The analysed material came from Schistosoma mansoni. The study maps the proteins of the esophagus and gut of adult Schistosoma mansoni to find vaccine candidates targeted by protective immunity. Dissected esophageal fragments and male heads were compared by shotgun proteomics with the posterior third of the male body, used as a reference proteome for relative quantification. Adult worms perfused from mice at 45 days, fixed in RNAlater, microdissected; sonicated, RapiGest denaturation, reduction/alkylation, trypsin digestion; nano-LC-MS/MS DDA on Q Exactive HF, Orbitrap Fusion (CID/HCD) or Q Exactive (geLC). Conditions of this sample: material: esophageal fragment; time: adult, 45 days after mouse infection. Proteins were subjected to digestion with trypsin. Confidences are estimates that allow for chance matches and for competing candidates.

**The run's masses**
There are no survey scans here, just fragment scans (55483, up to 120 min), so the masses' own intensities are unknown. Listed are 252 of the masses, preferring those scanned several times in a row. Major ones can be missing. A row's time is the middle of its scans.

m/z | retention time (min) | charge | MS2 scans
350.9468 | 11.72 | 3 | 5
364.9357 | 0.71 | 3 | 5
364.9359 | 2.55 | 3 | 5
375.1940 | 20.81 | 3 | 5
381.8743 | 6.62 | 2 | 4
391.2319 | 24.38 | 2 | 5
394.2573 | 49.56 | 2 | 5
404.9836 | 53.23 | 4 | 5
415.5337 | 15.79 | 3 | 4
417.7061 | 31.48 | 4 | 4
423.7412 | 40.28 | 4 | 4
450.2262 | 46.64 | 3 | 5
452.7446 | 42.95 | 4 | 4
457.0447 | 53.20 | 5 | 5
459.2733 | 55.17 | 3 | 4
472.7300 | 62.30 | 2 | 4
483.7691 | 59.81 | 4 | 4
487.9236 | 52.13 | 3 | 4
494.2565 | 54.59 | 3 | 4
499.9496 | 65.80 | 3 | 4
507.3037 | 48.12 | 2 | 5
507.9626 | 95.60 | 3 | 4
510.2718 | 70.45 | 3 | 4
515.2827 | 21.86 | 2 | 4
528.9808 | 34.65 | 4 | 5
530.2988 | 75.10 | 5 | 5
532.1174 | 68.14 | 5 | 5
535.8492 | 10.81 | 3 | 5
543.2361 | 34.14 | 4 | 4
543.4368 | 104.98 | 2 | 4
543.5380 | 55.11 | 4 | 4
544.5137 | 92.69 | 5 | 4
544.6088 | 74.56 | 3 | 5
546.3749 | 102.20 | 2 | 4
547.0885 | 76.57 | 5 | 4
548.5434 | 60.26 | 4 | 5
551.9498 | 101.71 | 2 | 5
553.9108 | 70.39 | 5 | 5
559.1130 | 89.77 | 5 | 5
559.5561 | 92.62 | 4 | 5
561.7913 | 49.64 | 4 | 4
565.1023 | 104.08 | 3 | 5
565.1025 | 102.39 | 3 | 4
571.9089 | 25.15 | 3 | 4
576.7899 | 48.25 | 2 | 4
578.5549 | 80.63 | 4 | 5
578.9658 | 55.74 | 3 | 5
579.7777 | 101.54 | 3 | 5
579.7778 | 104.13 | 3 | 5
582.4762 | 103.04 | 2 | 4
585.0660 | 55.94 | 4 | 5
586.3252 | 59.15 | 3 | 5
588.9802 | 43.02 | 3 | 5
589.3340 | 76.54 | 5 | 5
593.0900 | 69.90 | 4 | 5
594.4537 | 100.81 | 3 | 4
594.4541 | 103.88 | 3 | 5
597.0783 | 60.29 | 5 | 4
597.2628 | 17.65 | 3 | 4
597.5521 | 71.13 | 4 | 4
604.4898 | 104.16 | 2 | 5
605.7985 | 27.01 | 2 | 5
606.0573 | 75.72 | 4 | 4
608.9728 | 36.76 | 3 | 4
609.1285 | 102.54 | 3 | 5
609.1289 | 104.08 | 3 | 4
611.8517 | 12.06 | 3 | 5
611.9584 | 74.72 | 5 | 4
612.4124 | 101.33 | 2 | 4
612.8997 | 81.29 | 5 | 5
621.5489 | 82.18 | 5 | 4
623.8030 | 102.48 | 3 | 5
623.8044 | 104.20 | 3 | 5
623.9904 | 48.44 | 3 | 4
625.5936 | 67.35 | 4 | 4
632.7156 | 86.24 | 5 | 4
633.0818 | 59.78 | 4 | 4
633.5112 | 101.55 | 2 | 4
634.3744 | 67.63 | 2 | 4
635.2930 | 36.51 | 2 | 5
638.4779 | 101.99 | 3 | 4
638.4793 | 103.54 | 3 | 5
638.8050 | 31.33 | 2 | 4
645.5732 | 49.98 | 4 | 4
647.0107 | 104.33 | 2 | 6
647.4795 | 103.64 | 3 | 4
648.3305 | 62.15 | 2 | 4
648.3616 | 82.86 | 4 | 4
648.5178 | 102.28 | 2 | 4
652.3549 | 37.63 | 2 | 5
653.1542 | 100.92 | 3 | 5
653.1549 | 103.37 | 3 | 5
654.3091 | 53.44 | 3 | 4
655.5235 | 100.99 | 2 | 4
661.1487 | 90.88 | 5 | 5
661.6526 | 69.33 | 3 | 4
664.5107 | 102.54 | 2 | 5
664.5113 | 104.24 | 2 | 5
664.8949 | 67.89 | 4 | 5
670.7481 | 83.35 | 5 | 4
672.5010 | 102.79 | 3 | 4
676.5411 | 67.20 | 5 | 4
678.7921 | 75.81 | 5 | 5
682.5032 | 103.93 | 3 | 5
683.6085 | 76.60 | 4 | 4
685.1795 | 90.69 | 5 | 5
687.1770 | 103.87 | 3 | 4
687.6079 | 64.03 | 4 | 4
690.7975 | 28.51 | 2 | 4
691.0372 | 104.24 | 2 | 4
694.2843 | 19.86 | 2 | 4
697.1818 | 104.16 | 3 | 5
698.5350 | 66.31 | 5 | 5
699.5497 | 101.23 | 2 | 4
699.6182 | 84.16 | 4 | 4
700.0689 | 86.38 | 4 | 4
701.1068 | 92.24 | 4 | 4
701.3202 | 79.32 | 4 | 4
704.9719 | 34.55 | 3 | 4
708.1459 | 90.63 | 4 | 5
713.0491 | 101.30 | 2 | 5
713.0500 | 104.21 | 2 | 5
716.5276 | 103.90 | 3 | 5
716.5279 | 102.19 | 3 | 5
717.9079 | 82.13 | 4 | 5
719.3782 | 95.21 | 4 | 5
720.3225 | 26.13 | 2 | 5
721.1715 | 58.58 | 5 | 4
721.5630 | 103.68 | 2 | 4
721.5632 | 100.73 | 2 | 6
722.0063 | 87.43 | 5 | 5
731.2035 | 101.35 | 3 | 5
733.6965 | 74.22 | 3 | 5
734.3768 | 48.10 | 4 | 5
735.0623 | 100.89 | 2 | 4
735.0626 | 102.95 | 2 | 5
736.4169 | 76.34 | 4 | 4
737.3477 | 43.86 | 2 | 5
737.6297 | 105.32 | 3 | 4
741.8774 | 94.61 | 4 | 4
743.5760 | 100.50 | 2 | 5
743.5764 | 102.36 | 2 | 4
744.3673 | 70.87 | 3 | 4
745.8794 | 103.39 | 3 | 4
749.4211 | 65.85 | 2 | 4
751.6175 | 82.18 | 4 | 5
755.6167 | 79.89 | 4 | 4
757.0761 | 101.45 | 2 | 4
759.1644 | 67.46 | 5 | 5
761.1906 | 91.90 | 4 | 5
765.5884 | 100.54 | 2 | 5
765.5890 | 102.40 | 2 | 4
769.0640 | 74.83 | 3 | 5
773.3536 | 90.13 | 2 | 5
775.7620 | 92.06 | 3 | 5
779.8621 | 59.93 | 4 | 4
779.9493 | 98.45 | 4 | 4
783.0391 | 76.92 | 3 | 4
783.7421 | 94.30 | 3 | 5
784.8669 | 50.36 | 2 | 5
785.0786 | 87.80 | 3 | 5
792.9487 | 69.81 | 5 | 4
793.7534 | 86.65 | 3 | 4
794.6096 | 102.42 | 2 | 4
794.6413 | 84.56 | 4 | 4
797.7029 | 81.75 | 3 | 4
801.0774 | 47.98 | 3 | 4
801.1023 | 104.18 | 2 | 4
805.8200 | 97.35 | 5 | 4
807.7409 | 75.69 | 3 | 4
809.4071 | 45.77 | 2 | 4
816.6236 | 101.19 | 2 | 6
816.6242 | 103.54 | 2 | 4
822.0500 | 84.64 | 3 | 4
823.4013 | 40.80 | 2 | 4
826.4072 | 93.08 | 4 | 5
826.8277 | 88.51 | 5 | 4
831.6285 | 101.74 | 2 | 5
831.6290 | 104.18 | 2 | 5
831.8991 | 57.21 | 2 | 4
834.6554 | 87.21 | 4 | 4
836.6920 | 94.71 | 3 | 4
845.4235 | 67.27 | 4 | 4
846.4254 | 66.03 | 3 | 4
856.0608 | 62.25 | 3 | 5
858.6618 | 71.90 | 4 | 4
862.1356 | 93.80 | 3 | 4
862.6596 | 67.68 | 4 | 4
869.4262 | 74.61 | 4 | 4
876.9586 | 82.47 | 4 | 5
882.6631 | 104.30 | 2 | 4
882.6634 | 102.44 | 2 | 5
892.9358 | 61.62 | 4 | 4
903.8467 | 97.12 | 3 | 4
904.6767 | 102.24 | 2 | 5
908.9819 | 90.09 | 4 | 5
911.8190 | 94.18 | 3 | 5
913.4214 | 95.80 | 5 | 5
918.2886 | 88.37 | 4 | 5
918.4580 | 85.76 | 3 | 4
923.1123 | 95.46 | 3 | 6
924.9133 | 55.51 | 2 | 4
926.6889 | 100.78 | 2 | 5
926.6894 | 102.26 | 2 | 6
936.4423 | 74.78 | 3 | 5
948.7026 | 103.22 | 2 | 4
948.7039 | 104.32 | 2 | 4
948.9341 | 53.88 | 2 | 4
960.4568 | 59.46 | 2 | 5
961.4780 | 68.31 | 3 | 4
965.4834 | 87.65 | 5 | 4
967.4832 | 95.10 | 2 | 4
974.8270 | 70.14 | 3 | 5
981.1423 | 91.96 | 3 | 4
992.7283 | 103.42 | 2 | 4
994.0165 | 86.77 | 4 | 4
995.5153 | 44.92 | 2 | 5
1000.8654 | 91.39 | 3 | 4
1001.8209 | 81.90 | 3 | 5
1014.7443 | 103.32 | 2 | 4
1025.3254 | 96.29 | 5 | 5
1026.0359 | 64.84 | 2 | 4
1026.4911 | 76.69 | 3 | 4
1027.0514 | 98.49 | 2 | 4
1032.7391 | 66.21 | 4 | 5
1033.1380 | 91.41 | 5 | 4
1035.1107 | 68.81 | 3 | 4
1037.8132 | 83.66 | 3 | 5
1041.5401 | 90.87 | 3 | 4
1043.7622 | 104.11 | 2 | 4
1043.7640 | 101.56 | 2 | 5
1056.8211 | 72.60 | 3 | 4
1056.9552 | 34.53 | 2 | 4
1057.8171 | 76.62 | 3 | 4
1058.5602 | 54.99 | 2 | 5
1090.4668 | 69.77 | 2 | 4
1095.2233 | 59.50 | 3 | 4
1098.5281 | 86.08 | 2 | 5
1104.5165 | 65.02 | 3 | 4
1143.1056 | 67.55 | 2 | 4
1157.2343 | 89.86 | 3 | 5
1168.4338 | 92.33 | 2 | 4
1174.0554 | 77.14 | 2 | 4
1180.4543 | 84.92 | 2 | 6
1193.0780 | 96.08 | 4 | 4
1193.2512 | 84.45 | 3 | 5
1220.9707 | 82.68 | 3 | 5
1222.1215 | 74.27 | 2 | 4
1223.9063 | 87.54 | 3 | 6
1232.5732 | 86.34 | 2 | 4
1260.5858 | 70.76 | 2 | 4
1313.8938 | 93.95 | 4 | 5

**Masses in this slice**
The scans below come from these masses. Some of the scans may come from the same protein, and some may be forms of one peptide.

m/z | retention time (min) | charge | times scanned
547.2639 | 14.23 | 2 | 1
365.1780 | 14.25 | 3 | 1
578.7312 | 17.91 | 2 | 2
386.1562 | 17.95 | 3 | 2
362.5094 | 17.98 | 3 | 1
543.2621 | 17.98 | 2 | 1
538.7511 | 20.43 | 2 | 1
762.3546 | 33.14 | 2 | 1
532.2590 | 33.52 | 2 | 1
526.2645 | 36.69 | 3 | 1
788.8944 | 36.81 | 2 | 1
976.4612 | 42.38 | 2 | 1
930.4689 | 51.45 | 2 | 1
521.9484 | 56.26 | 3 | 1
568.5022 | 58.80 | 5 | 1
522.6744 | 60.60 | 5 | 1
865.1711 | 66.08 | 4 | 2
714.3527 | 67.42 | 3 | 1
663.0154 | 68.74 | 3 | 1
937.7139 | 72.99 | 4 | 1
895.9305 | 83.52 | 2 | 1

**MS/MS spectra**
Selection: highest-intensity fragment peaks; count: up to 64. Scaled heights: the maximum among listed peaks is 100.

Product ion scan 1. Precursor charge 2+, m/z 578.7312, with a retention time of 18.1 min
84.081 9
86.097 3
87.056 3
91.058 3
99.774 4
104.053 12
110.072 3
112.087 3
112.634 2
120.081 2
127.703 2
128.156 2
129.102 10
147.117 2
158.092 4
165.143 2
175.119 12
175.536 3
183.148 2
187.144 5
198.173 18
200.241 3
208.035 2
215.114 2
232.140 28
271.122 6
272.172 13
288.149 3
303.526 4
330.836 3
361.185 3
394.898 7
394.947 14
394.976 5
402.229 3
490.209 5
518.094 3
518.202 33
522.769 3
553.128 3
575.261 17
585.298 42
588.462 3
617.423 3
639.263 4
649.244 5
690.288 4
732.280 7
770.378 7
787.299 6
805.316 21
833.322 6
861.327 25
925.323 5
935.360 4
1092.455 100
Peptide candidates:
* MRDDMM(+15.99)EGR - 0.90
* MRDDM(+15.99)MEGR - 0.10
Localization is not certain.
Source protein: Glucose-6-phosphate isomerase (G4VPH5)
Fragment assignments (top candidate): M immonium at 104.053, R-NH3 immonium at 112.087, y1-NH3 at 158.092, y1 at 175.119, y2-NH3 at 215.114, y2 at 232.140, b2-NH3 at 271.122, b2 at 288.149, y3 at 361.185, y4-H2O at 490.209, b4 at 518.202, y5-CH4SO at 575.261, y5 at 639.263, b5 at 649.244, y6-CH4SO at 690.288, b6-CH4SO at 732.280, y7-CH4SO at 805.316, b7-CH4SO at 861.327, b7 at 925.323

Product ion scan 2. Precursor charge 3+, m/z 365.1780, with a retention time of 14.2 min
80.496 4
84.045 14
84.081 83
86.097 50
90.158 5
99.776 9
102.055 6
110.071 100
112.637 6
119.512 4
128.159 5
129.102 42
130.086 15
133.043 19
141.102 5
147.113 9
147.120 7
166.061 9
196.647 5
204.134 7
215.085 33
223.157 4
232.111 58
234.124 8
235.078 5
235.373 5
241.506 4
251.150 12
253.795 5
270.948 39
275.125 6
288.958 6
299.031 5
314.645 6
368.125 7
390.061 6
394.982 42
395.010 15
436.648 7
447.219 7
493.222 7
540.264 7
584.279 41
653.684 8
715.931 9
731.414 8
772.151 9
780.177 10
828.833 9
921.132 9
Peptide candidates:
* C(+57.02)VIHHENGK - 0.95
Source protein: Aconitate hydratase, mitochondrial (A0A3Q0KGR3)
Fragment assignments: E-H2O immonium at 84.045, K-NH3 immonium at 84.081, L/I immonium at 86.097, E immonium at 102.055, H immonium at 110.071, y1-H2O at 129.102, y1-NH3 at 130.086, a1 at 133.043, y1 at 147.113, y2 at 204.134, a2 at 232.111, y4 at 447.219, y5 at 584.279

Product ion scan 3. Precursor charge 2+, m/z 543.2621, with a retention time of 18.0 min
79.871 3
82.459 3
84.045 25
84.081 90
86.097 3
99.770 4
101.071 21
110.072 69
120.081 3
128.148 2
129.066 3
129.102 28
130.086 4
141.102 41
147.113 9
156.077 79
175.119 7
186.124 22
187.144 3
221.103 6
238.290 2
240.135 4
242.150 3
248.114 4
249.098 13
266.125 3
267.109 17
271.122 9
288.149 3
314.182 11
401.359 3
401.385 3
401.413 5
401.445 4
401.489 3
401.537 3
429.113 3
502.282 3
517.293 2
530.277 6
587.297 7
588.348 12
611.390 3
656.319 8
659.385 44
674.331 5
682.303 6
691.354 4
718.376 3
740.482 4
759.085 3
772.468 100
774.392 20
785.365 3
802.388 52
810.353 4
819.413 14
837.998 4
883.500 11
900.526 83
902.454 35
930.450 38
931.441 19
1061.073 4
Peptide candidates:
* MRELGSQQH - 0.99
Source protein: Aconitate hydratase, mitochondrial (A0A3Q0KGR3)
Fragment assignments: E-H2O immonium at 84.045, L/I immonium at 86.097, Q immonium at 101.071, H immonium at 110.072, y1 at 156.077, y2-H2O at 266.125, y2-NH3 at 267.109, b2-NH3 at 271.122, b2 at 288.149, a4 at 502.282, b4 at 530.277, b5 at 587.297, b6-H2O at 656.319, b6 at 674.331, a7 at 774.392, b7-NH3 at 785.365, b7 at 802.388, a8 at 902.454, b8 at 930.450

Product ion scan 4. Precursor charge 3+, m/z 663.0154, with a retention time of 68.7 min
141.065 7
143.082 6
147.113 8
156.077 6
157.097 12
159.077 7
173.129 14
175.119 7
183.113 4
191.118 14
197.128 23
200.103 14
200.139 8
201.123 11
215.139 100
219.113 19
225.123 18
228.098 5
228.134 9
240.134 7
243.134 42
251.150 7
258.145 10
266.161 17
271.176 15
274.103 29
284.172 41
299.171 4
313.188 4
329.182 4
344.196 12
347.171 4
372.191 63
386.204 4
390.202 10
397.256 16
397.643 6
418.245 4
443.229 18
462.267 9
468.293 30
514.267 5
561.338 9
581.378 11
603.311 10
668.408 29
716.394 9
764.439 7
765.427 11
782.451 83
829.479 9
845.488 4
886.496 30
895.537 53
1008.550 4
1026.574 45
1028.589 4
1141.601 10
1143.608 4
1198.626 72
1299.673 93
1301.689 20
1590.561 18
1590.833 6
Peptide candidates:
* ELFAAGVTGDMLNSLALHK - 0.99
Source protein: Glucose-6-phosphate isomerase (G4VPH5)
Fragment assignments: int. TG-H2O at 141.065, int. AA at 143.082, y1 at 147.113, int. GV at 157.097, int. TG at 159.077, int. VT-CO at 173.129, int. VT-H2O at 183.113, int. FA-CO at 191.118, int. AAG at 200.103, int. LN-CO at 200.139, int. VT at 201.123, a2 at 215.139, int. FA at 219.113, b2-H2O at 225.123, int. LN at 228.134, int. GVT-H2O at 240.134, b2 at 243.134, int. LH at 251.150, int. GVT at 258.145, y2-H2O at 266.161, int. TGD at 274.103, y2 at 284.172, int. AAGV at 299.171, int. AGVT at 329.182, int. FAAG at 347.171, b3-H2O at 372.191, int. NSLA at 386.204, b3 at 390.202, y3 at 397.256, b4-H2O at 443.229, y4 at 468.293, b5-H2O at 514.267, y5 at 581.378, y6 at 668.408, y7-H2O at 764.439, y7-NH3 at 765.427, y7 at 782.451, y8 at 895.537, y9 at 1026.574, y10 at 1141.601, y11 at 1198.626, y12 at 1299.673

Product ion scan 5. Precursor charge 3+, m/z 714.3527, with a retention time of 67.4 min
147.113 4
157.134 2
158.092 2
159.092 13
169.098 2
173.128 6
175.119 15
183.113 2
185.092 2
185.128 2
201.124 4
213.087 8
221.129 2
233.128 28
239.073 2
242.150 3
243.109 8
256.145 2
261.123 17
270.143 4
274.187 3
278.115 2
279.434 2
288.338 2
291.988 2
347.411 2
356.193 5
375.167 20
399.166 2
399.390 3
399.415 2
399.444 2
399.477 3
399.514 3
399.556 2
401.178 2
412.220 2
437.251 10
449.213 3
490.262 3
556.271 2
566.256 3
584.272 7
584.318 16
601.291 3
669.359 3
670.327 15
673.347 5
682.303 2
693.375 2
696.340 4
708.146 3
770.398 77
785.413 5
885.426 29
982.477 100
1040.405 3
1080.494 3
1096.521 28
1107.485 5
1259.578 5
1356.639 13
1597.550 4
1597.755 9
Peptide candidates:
* LSSANQLAPYNPDWFYVR - 0.99
Source protein: Small ribosomal subunit protein eS19 (G4VR71)
Fragment assignments: int. LA-CO at 157.134, y1-NH3 at 158.092, W immonium at 159.092, int. AP at 169.098, a2 at 173.128, y1 at 175.119, b2-H2O at 183.113, int. PD-CO at 185.092, int. LA at 185.128, b2 at 201.124, int. PD at 213.087, int. PY-CO at 233.128, int. QL at 242.150, int. NQ at 243.109, int. PY at 261.123, b3-H2O at 270.143, y2 at 274.187, int. YN at 278.115, int. NQL at 356.193, int. PYN at 375.167, int. PDW at 399.166, int. SANQ at 401.178, y3 at 437.251, b6-NH3 at 584.272, y4 at 584.318, b6 at 601.291, y5 at 770.398, b8 at 785.413, y6 at 885.426, y7 at 982.477, y8 at 1096.521, y9 at 1259.578, y10 at 1356.639

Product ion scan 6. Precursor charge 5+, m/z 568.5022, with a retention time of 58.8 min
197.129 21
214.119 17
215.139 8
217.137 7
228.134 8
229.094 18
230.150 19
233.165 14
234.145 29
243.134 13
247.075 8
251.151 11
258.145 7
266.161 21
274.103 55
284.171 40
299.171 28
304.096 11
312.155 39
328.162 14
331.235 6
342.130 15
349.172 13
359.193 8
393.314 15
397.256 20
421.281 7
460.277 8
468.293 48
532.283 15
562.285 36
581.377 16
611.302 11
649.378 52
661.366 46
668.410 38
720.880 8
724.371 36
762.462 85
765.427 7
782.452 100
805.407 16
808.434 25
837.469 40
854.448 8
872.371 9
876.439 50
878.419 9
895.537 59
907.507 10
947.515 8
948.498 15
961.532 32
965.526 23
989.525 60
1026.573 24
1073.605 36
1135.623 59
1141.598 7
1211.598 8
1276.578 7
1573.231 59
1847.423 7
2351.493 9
Relative to scan 4, the neutral mass is about 851.45 Da heavier. Recurring here: scan 4's y3, y4, y5, y6, y7, y8, y9 and y10.
Peptide candidates:
* TKEEVHKELFAAGVTGDMLNSLALHK - 0.99
Source protein: Glucose-6-phosphate isomerase (G4VPH5)
Fragment assignments: int. AGV at 228.134, b2 at 230.150, int. GVT at 258.145, y2-H2O at 266.161, int. TGD at 274.103, y2 at 284.171, int. AAGV at 299.171, int. GDM at 304.096, b3 at 359.193, y3 at 397.256, y4 at 468.293, y5 at 581.377, y6 at 668.410, b13^2+ at 720.880, y7-NH3 at 765.427, y7 at 782.452, y8 at 895.537, y9 at 1026.573, y10 at 1141.598
Probable co-eluting peptide: RLHLEIPVDPVYKPEDLC(+57.02)VNVDSK (5+, m/z 567.90): y2 at 234.145, y3 at 349.172, y5 at 562.285, b5 at 649.378, b6 at 762.462, b9 at 1073.605

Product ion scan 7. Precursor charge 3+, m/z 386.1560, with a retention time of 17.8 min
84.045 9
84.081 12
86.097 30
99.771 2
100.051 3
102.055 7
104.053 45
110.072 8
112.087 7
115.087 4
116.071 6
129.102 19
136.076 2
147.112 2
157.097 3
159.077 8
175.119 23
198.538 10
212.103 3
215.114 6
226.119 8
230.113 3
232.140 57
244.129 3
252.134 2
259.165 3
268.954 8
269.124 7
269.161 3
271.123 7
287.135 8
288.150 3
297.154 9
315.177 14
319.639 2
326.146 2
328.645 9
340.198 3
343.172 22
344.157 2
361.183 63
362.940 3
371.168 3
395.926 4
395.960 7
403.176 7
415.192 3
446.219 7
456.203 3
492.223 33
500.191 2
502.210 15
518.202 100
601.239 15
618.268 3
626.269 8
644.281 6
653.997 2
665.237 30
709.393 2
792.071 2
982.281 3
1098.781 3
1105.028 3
Same neutral mass as scan 1, in a different charge state and at about the same time. A modification may sit on another residue here, which would move the fragments between the two sites. Shared peaks include scan 1's b2, b4, y1, y2 and y3.
Peptide candidates:
* MRDDM(+15.99)MEGR - 0.99
Source protein: Glucose-6-phosphate isomerase (G4VPH5)
Fragment assignments: E-H2O immonium at 84.045, E immonium at 102.055, M immonium at 104.053, R-NH3 immonium at 112.087, y1 at 175.119, y2-NH3 at 215.114, y2 at 232.140, b2-NH3 at 271.123, b2 at 288.150, y3-H2O at 343.172, y3-NH3 at 344.157, y3 at 361.183, b3 at 403.176, y4 at 492.223, b4-H2O at 500.191, b4 at 518.202, b5-CH4SO at 601.239, b5 at 665.237

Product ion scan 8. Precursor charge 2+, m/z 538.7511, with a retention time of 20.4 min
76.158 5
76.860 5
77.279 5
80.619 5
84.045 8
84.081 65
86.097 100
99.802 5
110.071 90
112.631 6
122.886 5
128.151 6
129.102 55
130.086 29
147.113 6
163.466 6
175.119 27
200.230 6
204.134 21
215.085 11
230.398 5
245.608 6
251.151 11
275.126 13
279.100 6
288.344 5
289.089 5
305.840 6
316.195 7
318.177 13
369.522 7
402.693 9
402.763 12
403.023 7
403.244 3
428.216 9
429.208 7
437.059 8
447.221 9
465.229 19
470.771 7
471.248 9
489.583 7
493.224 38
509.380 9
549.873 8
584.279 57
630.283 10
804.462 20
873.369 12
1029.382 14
Against scan 2, the neutral mass is about 17.02 Da lighter. The peaks in common include scan 2's y1, y2, y4 and y5.
Peptide candidates:
* C(+39.99)VIHHENGK - 0.70
* something else - 0.30
Source protein: Aconitate hydratase, mitochondrial (A0A3Q0KGR3), if the peptide is right
Fragment assignments: E-H2O immonium at 84.045, K-NH3 immonium at 84.081, L/I immonium at 86.097, H immonium at 110.071, y1-H2O at 129.102, y1-NH3 at 130.086, y1 at 147.113, y2 at 204.134, a2 at 215.085, int. IH at 251.151, int. HH at 275.126, y3 at 318.177, y4-H2O at 429.208, y4 at 447.221, a4 at 465.229, b4 at 493.224, y5 at 584.279, b5 at 630.283, b7 at 873.369

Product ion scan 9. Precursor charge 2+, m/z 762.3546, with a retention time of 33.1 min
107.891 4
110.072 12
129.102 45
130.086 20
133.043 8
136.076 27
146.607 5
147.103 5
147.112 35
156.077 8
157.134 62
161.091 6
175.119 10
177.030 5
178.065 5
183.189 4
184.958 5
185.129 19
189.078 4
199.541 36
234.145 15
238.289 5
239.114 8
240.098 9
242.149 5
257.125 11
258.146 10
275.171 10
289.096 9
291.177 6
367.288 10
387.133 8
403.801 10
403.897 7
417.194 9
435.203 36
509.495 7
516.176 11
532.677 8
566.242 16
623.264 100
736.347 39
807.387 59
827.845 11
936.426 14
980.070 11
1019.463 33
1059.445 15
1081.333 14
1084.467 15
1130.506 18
Peptide candidates:
* AIQQM(+15.99)EALGMC(+57.02)QK - 0.99
Source protein: Small ribosomal subunit protein eS19 (G4VR71)
Fragment assignments: y1-H2O at 129.102, y1-NH3 at 130.086, C(cam) immonium at 133.043, y1 at 147.112, a2 at 157.134, b2 at 185.129, int. IQ at 242.149, int. QQ at 257.125, y2-NH3 at 258.146, y2 at 275.171, int. C(+57.02)Q at 289.096, y3-H2O at 417.194, y3 at 435.203, y4 at 566.242, y5 at 623.264, y6 at 736.347, y7 at 807.387, y8 at 936.426, y9-CH4SO at 1019.463

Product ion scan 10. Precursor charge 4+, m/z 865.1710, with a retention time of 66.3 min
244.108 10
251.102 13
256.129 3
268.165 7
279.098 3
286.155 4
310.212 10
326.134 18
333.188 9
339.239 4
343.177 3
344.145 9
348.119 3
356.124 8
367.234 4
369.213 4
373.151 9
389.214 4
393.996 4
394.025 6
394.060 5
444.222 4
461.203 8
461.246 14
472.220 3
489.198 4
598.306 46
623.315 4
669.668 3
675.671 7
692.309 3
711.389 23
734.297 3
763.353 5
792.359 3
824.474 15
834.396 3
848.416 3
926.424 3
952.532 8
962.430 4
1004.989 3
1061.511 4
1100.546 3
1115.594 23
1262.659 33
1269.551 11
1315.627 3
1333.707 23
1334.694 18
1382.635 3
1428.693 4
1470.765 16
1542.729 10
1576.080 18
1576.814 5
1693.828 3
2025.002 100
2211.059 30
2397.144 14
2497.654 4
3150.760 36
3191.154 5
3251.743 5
Peptide candidates:
* EVDYSTGPIVWGEPGTNGQHAFYQLIHQGTR - 0.99
Source protein: Glucose-6-phosphate isomerase (G4VPH5)
Fragment assignments: int. WG at 244.108, int. YS at 251.102, int. TGP at 256.129, int. GPI at 268.165, int. DY at 279.098, int. VW at 286.155, int. PIV at 310.212, b3-H2O at 326.134, y3 at 333.188, int. VWG at 343.177, b3 at 344.145, int. GPIV at 367.234, int. TGPI at 369.213, int. WGE at 373.151, y4-NH3 at 444.222, y4 at 461.246, int. VWGE at 472.220, b4-H2O at 489.198, y5 at 598.306, y10-NH3^2+ at 623.315, y18^3+ at 675.671, y6 at 711.389, b7-H2O at 734.297, y7 at 824.474, y8 at 952.532, b10 at 1061.511, y9 at 1115.594, y10 at 1262.659, y11 at 1333.707, y12 at 1470.765, y18 at 2025.002, y20 at 2211.059, y21 at 2397.144

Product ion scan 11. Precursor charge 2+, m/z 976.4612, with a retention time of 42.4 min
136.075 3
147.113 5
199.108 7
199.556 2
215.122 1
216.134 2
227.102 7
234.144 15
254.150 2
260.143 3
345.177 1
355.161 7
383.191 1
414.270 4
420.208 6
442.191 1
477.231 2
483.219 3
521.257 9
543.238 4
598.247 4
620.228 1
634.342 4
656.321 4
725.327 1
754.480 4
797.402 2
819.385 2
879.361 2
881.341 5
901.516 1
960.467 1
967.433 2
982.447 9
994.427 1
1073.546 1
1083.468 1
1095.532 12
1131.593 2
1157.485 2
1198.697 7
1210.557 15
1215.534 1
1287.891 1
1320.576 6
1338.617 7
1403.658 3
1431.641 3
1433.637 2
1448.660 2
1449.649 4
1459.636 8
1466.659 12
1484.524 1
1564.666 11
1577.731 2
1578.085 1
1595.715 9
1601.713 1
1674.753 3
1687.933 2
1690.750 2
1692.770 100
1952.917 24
Peptide candidates: no peptide assigned

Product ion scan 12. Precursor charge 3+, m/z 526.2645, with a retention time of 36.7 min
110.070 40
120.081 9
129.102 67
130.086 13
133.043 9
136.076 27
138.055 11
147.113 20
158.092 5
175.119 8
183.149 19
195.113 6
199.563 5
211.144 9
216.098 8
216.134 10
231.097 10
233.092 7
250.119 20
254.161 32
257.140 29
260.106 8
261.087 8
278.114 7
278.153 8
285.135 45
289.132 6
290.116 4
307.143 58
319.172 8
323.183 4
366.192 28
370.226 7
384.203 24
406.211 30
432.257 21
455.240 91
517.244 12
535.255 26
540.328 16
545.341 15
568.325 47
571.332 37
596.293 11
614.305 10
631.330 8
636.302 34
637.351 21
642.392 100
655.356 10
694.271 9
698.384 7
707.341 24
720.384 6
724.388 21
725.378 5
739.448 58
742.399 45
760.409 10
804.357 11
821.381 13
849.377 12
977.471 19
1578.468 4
Peptide candidates:
* HFVALSTNATEVC(+57.02)K - 0.99
Source protein: Glucose-6-phosphate isomerase (G4VPH5)
Fragment assignments: H immonium at 110.070, F immonium at 120.081, y1-H2O at 129.102, y1-NH3 at 130.086, C(cam) immonium at 133.043, y1 at 147.113, int. TN at 216.098, int. TE at 231.097, a2 at 257.140, int. VC(+57.02) at 260.106, b2 at 285.135, y2-H2O at 289.132, y2-NH3 at 290.116, y2 at 307.143, b3-H2O at 366.192, b3 at 384.203, y3 at 406.211, b4 at 455.240, y4-H2O at 517.244, y4 at 535.255, a5 at 540.328, b5 at 568.325, y5 at 636.302, b6-H2O at 637.351, b6 at 655.356, y6 at 707.341, y7-NH3 at 804.357, y7 at 821.381

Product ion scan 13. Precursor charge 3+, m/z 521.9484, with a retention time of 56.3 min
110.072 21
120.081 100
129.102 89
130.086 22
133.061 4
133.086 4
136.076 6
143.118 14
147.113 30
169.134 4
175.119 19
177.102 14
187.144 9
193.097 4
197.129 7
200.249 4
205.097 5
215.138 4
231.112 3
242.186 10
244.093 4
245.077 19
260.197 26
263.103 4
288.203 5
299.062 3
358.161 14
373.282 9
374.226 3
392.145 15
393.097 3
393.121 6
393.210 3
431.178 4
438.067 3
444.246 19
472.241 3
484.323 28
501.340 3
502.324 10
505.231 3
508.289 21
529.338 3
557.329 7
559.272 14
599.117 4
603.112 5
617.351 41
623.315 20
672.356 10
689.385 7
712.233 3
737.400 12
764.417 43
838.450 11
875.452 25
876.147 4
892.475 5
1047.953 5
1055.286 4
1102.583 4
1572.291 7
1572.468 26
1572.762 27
Peptide candidates:
* IKSDIDQFDELLK - 0.99
Source protein: Syntaxin-12, putative (G4LZ54)
Fragment assignments: F immonium at 120.081, y1-H2O at 129.102, y1-NH3 at 130.086, y1 at 147.113, y3^2+ at 187.144, b2 at 242.186, int. DQ at 244.093, int. DE at 245.077, y2 at 260.197, int. FD at 263.103, int. DEL at 358.161, y3 at 373.282, int. FDE at 392.145, int. SDID at 431.178, b4 at 444.246, y4 at 502.324, int. FDEL at 505.231, a5 at 529.338, b5 at 557.329, y5 at 617.351, b6 at 672.356, y6 at 764.417, y7-NH3 at 875.452, y7 at 892.475, y9-H2O at 1102.583

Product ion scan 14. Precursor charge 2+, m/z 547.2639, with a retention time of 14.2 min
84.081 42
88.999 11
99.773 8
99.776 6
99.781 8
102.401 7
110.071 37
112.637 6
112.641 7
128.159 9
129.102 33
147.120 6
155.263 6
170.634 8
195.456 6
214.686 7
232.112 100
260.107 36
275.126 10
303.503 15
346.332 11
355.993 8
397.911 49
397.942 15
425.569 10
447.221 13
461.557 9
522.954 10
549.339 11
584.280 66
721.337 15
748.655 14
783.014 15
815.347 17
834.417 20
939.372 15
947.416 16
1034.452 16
Peptide candidates:
* C(+57.02)VIHHENGK - 0.99
Source protein: Aconitate hydratase, mitochondrial (A0A3Q0KGR3)
Fragment assignments: K-NH3 immonium at 84.081, H immonium at 110.071, y1-H2O at 129.102, a2 at 232.112, b2 at 260.107, int. HH at 275.126, y4 at 447.221, y5 at 584.280, y6 at 721.337, y7 at 834.417, b8 at 947.416

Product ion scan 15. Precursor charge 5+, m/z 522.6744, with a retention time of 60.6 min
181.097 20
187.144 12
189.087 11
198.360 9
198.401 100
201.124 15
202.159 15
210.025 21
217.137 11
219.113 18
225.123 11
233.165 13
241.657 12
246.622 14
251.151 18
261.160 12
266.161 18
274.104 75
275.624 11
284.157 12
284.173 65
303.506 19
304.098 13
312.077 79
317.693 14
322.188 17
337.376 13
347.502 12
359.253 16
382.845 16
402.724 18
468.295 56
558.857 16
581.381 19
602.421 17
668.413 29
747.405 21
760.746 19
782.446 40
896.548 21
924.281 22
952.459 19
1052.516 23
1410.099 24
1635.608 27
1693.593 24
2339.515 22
Compared with scan 6, this peptide measures about 229.14 Da lighter. Shared peaks include that scan's y2, y4, y5 and y6.
Peptide candidates:
* EEVHKELFAAGVTGDMLNSLALHK - 0.60
* something else - 0.40
Source protein: Glucose-6-phosphate isomerase (G4VPH5), if the peptide is right
Fragment assignments: y2-H2O at 266.161, y2 at 284.173, y4 at 468.295, y5 at 581.381, y6 at 668.413

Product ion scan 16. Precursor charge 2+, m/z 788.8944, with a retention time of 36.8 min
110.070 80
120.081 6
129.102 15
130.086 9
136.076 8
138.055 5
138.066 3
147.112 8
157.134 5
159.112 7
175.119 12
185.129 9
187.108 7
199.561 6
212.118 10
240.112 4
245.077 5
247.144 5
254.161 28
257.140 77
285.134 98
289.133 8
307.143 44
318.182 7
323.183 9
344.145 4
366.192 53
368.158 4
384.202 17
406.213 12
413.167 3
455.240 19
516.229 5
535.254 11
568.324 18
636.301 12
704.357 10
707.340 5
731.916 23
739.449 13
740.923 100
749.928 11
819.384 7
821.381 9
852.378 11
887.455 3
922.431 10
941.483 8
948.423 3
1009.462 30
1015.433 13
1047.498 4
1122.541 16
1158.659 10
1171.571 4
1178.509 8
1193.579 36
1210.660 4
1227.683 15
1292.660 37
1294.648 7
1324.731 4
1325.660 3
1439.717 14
Same neutral mass as scan 12, in a different charge state and at about the same time. Shared peaks include that scan's b5, y1, y2, y3, y4, y5, y6 and y7.
Peptide candidates:
* HFVALSTNATEVC(+57.02)K - 0.99
Source protein: Glucose-6-phosphate isomerase (G4VPH5)
Fragment assignments: H immonium at 110.070, F immonium at 120.081, y1-H2O at 129.102, y1-NH3 at 130.086, y1 at 147.112, int. AL-CO at 157.134, int. AL at 185.129, int. FV at 247.144, a2 at 257.140, b2 at 285.134, y2-H2O at 289.133, y2 at 307.143, int. FVA at 318.182, b3-H2O at 366.192, b3 at 384.202, y3 at 406.213, b4 at 455.240, y4 at 535.254, b5 at 568.324, y5 at 636.301, y6 at 707.340, y7 at 821.381, y8 at 922.431, b9 at 941.483, y9 at 1009.462, y10 at 1122.541, b11 at 1171.571, y11 at 1193.579, y12 at 1292.660, y13 at 1439.717

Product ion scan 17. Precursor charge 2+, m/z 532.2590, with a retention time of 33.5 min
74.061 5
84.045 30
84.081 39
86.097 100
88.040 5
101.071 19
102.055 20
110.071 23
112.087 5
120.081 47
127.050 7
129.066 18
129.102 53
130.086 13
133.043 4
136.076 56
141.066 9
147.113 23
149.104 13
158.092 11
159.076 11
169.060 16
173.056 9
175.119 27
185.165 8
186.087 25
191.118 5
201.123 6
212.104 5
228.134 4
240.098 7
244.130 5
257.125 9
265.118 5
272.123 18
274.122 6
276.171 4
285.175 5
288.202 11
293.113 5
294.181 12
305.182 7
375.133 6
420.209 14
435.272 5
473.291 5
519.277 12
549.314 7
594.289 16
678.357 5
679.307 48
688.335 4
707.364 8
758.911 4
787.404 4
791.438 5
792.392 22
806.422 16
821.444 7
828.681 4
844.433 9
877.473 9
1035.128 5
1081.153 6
Peptide candidates:
* GDVLC(+57.02)VDASK - 0.99
Source protein: AD domain-containing protein (A0A3Q0KDD1)
Fragment assignments: K-NH3 immonium at 84.081, L/I immonium at 86.097, D immonium at 88.040, y1-H2O at 129.102, y1-NH3 at 130.086, C(cam) immonium at 133.043, y1 at 147.113, b2 at 173.056, a3 at 244.130, b3 at 272.123, y3 at 305.182, int. C(+57.02)VD at 375.133, y4 at 420.209, y5 at 519.277, y6 at 679.307, y7 at 792.392

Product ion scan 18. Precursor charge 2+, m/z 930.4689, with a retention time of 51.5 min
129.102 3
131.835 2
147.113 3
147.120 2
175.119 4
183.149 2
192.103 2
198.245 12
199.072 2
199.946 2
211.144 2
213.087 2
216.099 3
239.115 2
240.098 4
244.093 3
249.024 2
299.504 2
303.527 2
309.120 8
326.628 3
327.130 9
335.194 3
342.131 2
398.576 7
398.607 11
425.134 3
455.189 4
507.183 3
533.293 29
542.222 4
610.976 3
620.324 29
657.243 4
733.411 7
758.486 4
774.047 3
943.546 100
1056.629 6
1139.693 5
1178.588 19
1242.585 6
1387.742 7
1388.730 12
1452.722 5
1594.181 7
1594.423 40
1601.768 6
Peptide candidates:
* ESQQSDEIPLLSPTSTK - 0.99
Source protein: NADH dehydrogenase [ubiquinone] 1 alpha subcomplex assembly factor 3 (G4VCG3)
Fragment assignments: y1-H2O at 129.102, y1 at 147.113, int. IP-CO at 183.149, b2-H2O at 199.072, int. IP at 211.144, int. SQ at 216.099, b3-H2O at 327.130, y3 at 335.194, b4-H2O at 455.189, y5 at 533.293, b5-H2O at 542.222, y6 at 620.324, b6-H2O at 657.243, y7 at 733.411, y9 at 943.546, y10 at 1056.629, y13 at 1387.742

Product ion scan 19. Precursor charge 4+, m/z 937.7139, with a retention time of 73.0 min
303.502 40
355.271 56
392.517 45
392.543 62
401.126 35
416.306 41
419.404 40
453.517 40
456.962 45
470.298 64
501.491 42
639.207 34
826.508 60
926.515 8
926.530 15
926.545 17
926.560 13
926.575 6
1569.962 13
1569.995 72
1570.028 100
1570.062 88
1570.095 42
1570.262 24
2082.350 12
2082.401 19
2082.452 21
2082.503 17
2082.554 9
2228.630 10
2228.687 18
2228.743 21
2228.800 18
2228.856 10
Peptide candidates: unknown

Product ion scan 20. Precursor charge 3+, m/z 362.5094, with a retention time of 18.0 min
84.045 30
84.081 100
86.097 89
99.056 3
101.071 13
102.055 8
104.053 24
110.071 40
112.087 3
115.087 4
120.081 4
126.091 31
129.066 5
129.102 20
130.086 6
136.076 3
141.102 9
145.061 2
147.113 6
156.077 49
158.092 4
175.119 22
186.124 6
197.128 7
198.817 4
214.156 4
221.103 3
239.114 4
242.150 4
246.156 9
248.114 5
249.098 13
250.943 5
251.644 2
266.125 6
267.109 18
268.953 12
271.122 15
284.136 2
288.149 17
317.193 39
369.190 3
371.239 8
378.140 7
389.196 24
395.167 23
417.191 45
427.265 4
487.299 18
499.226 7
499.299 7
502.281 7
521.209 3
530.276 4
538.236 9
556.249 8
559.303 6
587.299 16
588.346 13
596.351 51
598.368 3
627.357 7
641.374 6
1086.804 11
Same neutral mass as scan 3, in a different charge state and at about the same time. Shared peaks include that scan's b2, b4, b5 and y1.
Peptide candidates:
* MRELGSQQH - 0.99
Source protein: Aconitate hydratase, mitochondrial (A0A3Q0KGR3)
Fragment assignments: E-H2O immonium at 84.045, L/I immonium at 86.097, Q immonium at 101.071, E immonium at 102.055, M immonium at 104.053, H immonium at 110.071, R-NH3 immonium at 112.087, int. GS at 145.061, y1 at 156.077, y2-H2O at 266.125, y2-NH3 at 267.109, b2-NH3 at 271.122, y2 at 284.136, b2 at 288.149, a3 at 389.196, y3-NH3 at 395.167, b3 at 417.191, y4 at 499.226, a4 at 502.281, b4 at 530.276, y5-H2O at 538.236, y5 at 556.249, a5 at 559.303, b5 at 587.299

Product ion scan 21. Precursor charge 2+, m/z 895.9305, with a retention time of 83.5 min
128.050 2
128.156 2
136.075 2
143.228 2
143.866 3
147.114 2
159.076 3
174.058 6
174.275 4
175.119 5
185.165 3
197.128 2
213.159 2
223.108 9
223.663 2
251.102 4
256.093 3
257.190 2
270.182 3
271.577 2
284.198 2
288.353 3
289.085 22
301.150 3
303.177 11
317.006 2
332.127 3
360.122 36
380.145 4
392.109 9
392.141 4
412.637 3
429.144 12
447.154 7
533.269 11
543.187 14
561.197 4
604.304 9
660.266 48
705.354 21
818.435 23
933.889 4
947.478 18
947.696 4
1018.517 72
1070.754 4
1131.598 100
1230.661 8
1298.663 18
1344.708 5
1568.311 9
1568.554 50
Peptide candidates:
* (+42.01)-MDASNVIAELTATEQR - 0.99
Source protein: Syntaxin-12, putative (G4LZ54)
Fragment assignments: int. AS at 159.076, b1 at 174.058, y1 at 175.119, int. VI-CO at 185.165, int. VI at 213.159, int. VIA at 284.198, b2 at 289.085, int. SNV at 301.150, y2 at 303.177, a3 at 332.127, b3 at 360.122, b4-H2O at 429.144, b4 at 447.154, y4 at 533.269, b5-H2O at 543.187, b5 at 561.197, y5 at 604.304, b6 at 660.266, y6 at 705.354, y7 at 818.435, y8 at 947.478, y9 at 1018.517, y10 at 1131.598, y11 at 1230.661, y12 at 1344.708

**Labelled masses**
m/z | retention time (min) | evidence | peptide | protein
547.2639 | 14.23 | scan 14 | C(+57.02)VIHHENGK | Aconitate hydratase, mitochondrial (A0A3Q0KGR3)
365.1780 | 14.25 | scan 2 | C(+57.02)VIHHENGK | Aconitate hydratase, mitochondrial (A0A3Q0KGR3)
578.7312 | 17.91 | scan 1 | MRDDMM(+15.99)EGR (site uncertain) | Glucose-6-phosphate isomerase (G4VPH5)
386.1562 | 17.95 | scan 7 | MRDDM(+15.99)MEGR | Glucose-6-phosphate isomerase (G4VPH5)
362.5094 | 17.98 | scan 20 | MRELGSQQH | Aconitate hydratase, mitochondrial (A0A3Q0KGR3)
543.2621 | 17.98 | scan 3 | MRELGSQQH | Aconitate hydratase, mitochondrial (A0A3Q0KGR3)
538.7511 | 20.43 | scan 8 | C(+39.99)VIHHENGK (uncertain) | Aconitate hydratase, mitochondrial (A0A3Q0KGR3), if the peptide is right
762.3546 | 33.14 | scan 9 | AIQQM(+15.99)EALGMC(+57.02)QK | Small ribosomal subunit protein eS19 (G4VR71)
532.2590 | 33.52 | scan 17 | GDVLC(+57.02)VDASK | AD domain-containing protein (A0A3Q0KDD1)
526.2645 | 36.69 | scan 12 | HFVALSTNATEVC(+57.02)K | Glucose-6-phosphate isomerase (G4VPH5)
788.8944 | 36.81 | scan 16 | HFVALSTNATEVC(+57.02)K | Glucose-6-phosphate isomerase (G4VPH5)
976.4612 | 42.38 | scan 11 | unknown | -
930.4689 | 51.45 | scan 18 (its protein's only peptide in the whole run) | ESQQSDEIPLLSPTSTK | NADH dehydrogenase [ubiquinone] 1 alpha subcomplex assembly factor 3 (G4VCG3) (rests on one peptide)
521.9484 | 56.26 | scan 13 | IKSDIDQFDELLK | Syntaxin-12, putative (G4LZ54)
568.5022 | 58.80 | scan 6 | TKEEVHKELFAAGVTGDMLNSLALHK | Glucose-6-phosphate isomerase (G4VPH5)
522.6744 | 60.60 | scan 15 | EEVHKELFAAGVTGDMLNSLALHK (uncertain) | Glucose-6-phosphate isomerase (G4VPH5), if the peptide is right
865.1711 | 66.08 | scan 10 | EVDYSTGPIVWGEPGTNGQHAFYQLIHQGTR | Glucose-6-phosphate isomerase (G4VPH5)
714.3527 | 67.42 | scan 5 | LSSANQLAPYNPDWFYVR | Small ribosomal subunit protein eS19 (G4VR71)
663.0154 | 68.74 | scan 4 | ELFAAGVTGDMLNSLALHK | Glucose-6-phosphate isomerase (G4VPH5)
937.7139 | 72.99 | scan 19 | unknown | -
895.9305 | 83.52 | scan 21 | (+42.01)-MDASNVIAELTATEQR | Syntaxin-12, putative (G4LZ54)

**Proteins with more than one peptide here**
- Scans 1, 4, 6, 7, 10, 12 and 16: 5 peptides of Glucose-6-phosphate isomerase (G4VPH5). These scans cover residues 72-80, 233-246, 361-391 and 432-457 of its 545 residues. Scan 15 may belong here too.
- Scans 2, 3, 14 and 20: 2 peptides of Aconitate hydratase, mitochondrial (A0A3Q0KGR3). These scans cover residues 734-742 and 769-777 of its 777 residues. Scan 8 may belong here too.
- Scans 5 and 9: 2 peptides of Small ribosomal subunit protein eS19 (G4VR71). These scans cover residues 39-56 and 102-114 of its 142 residues.
- Scans 13 and 21: 2 peptides of Syntaxin-12, putative (G4LZ54). These scans cover residues 1-16 and 20-32 of its 240 residues.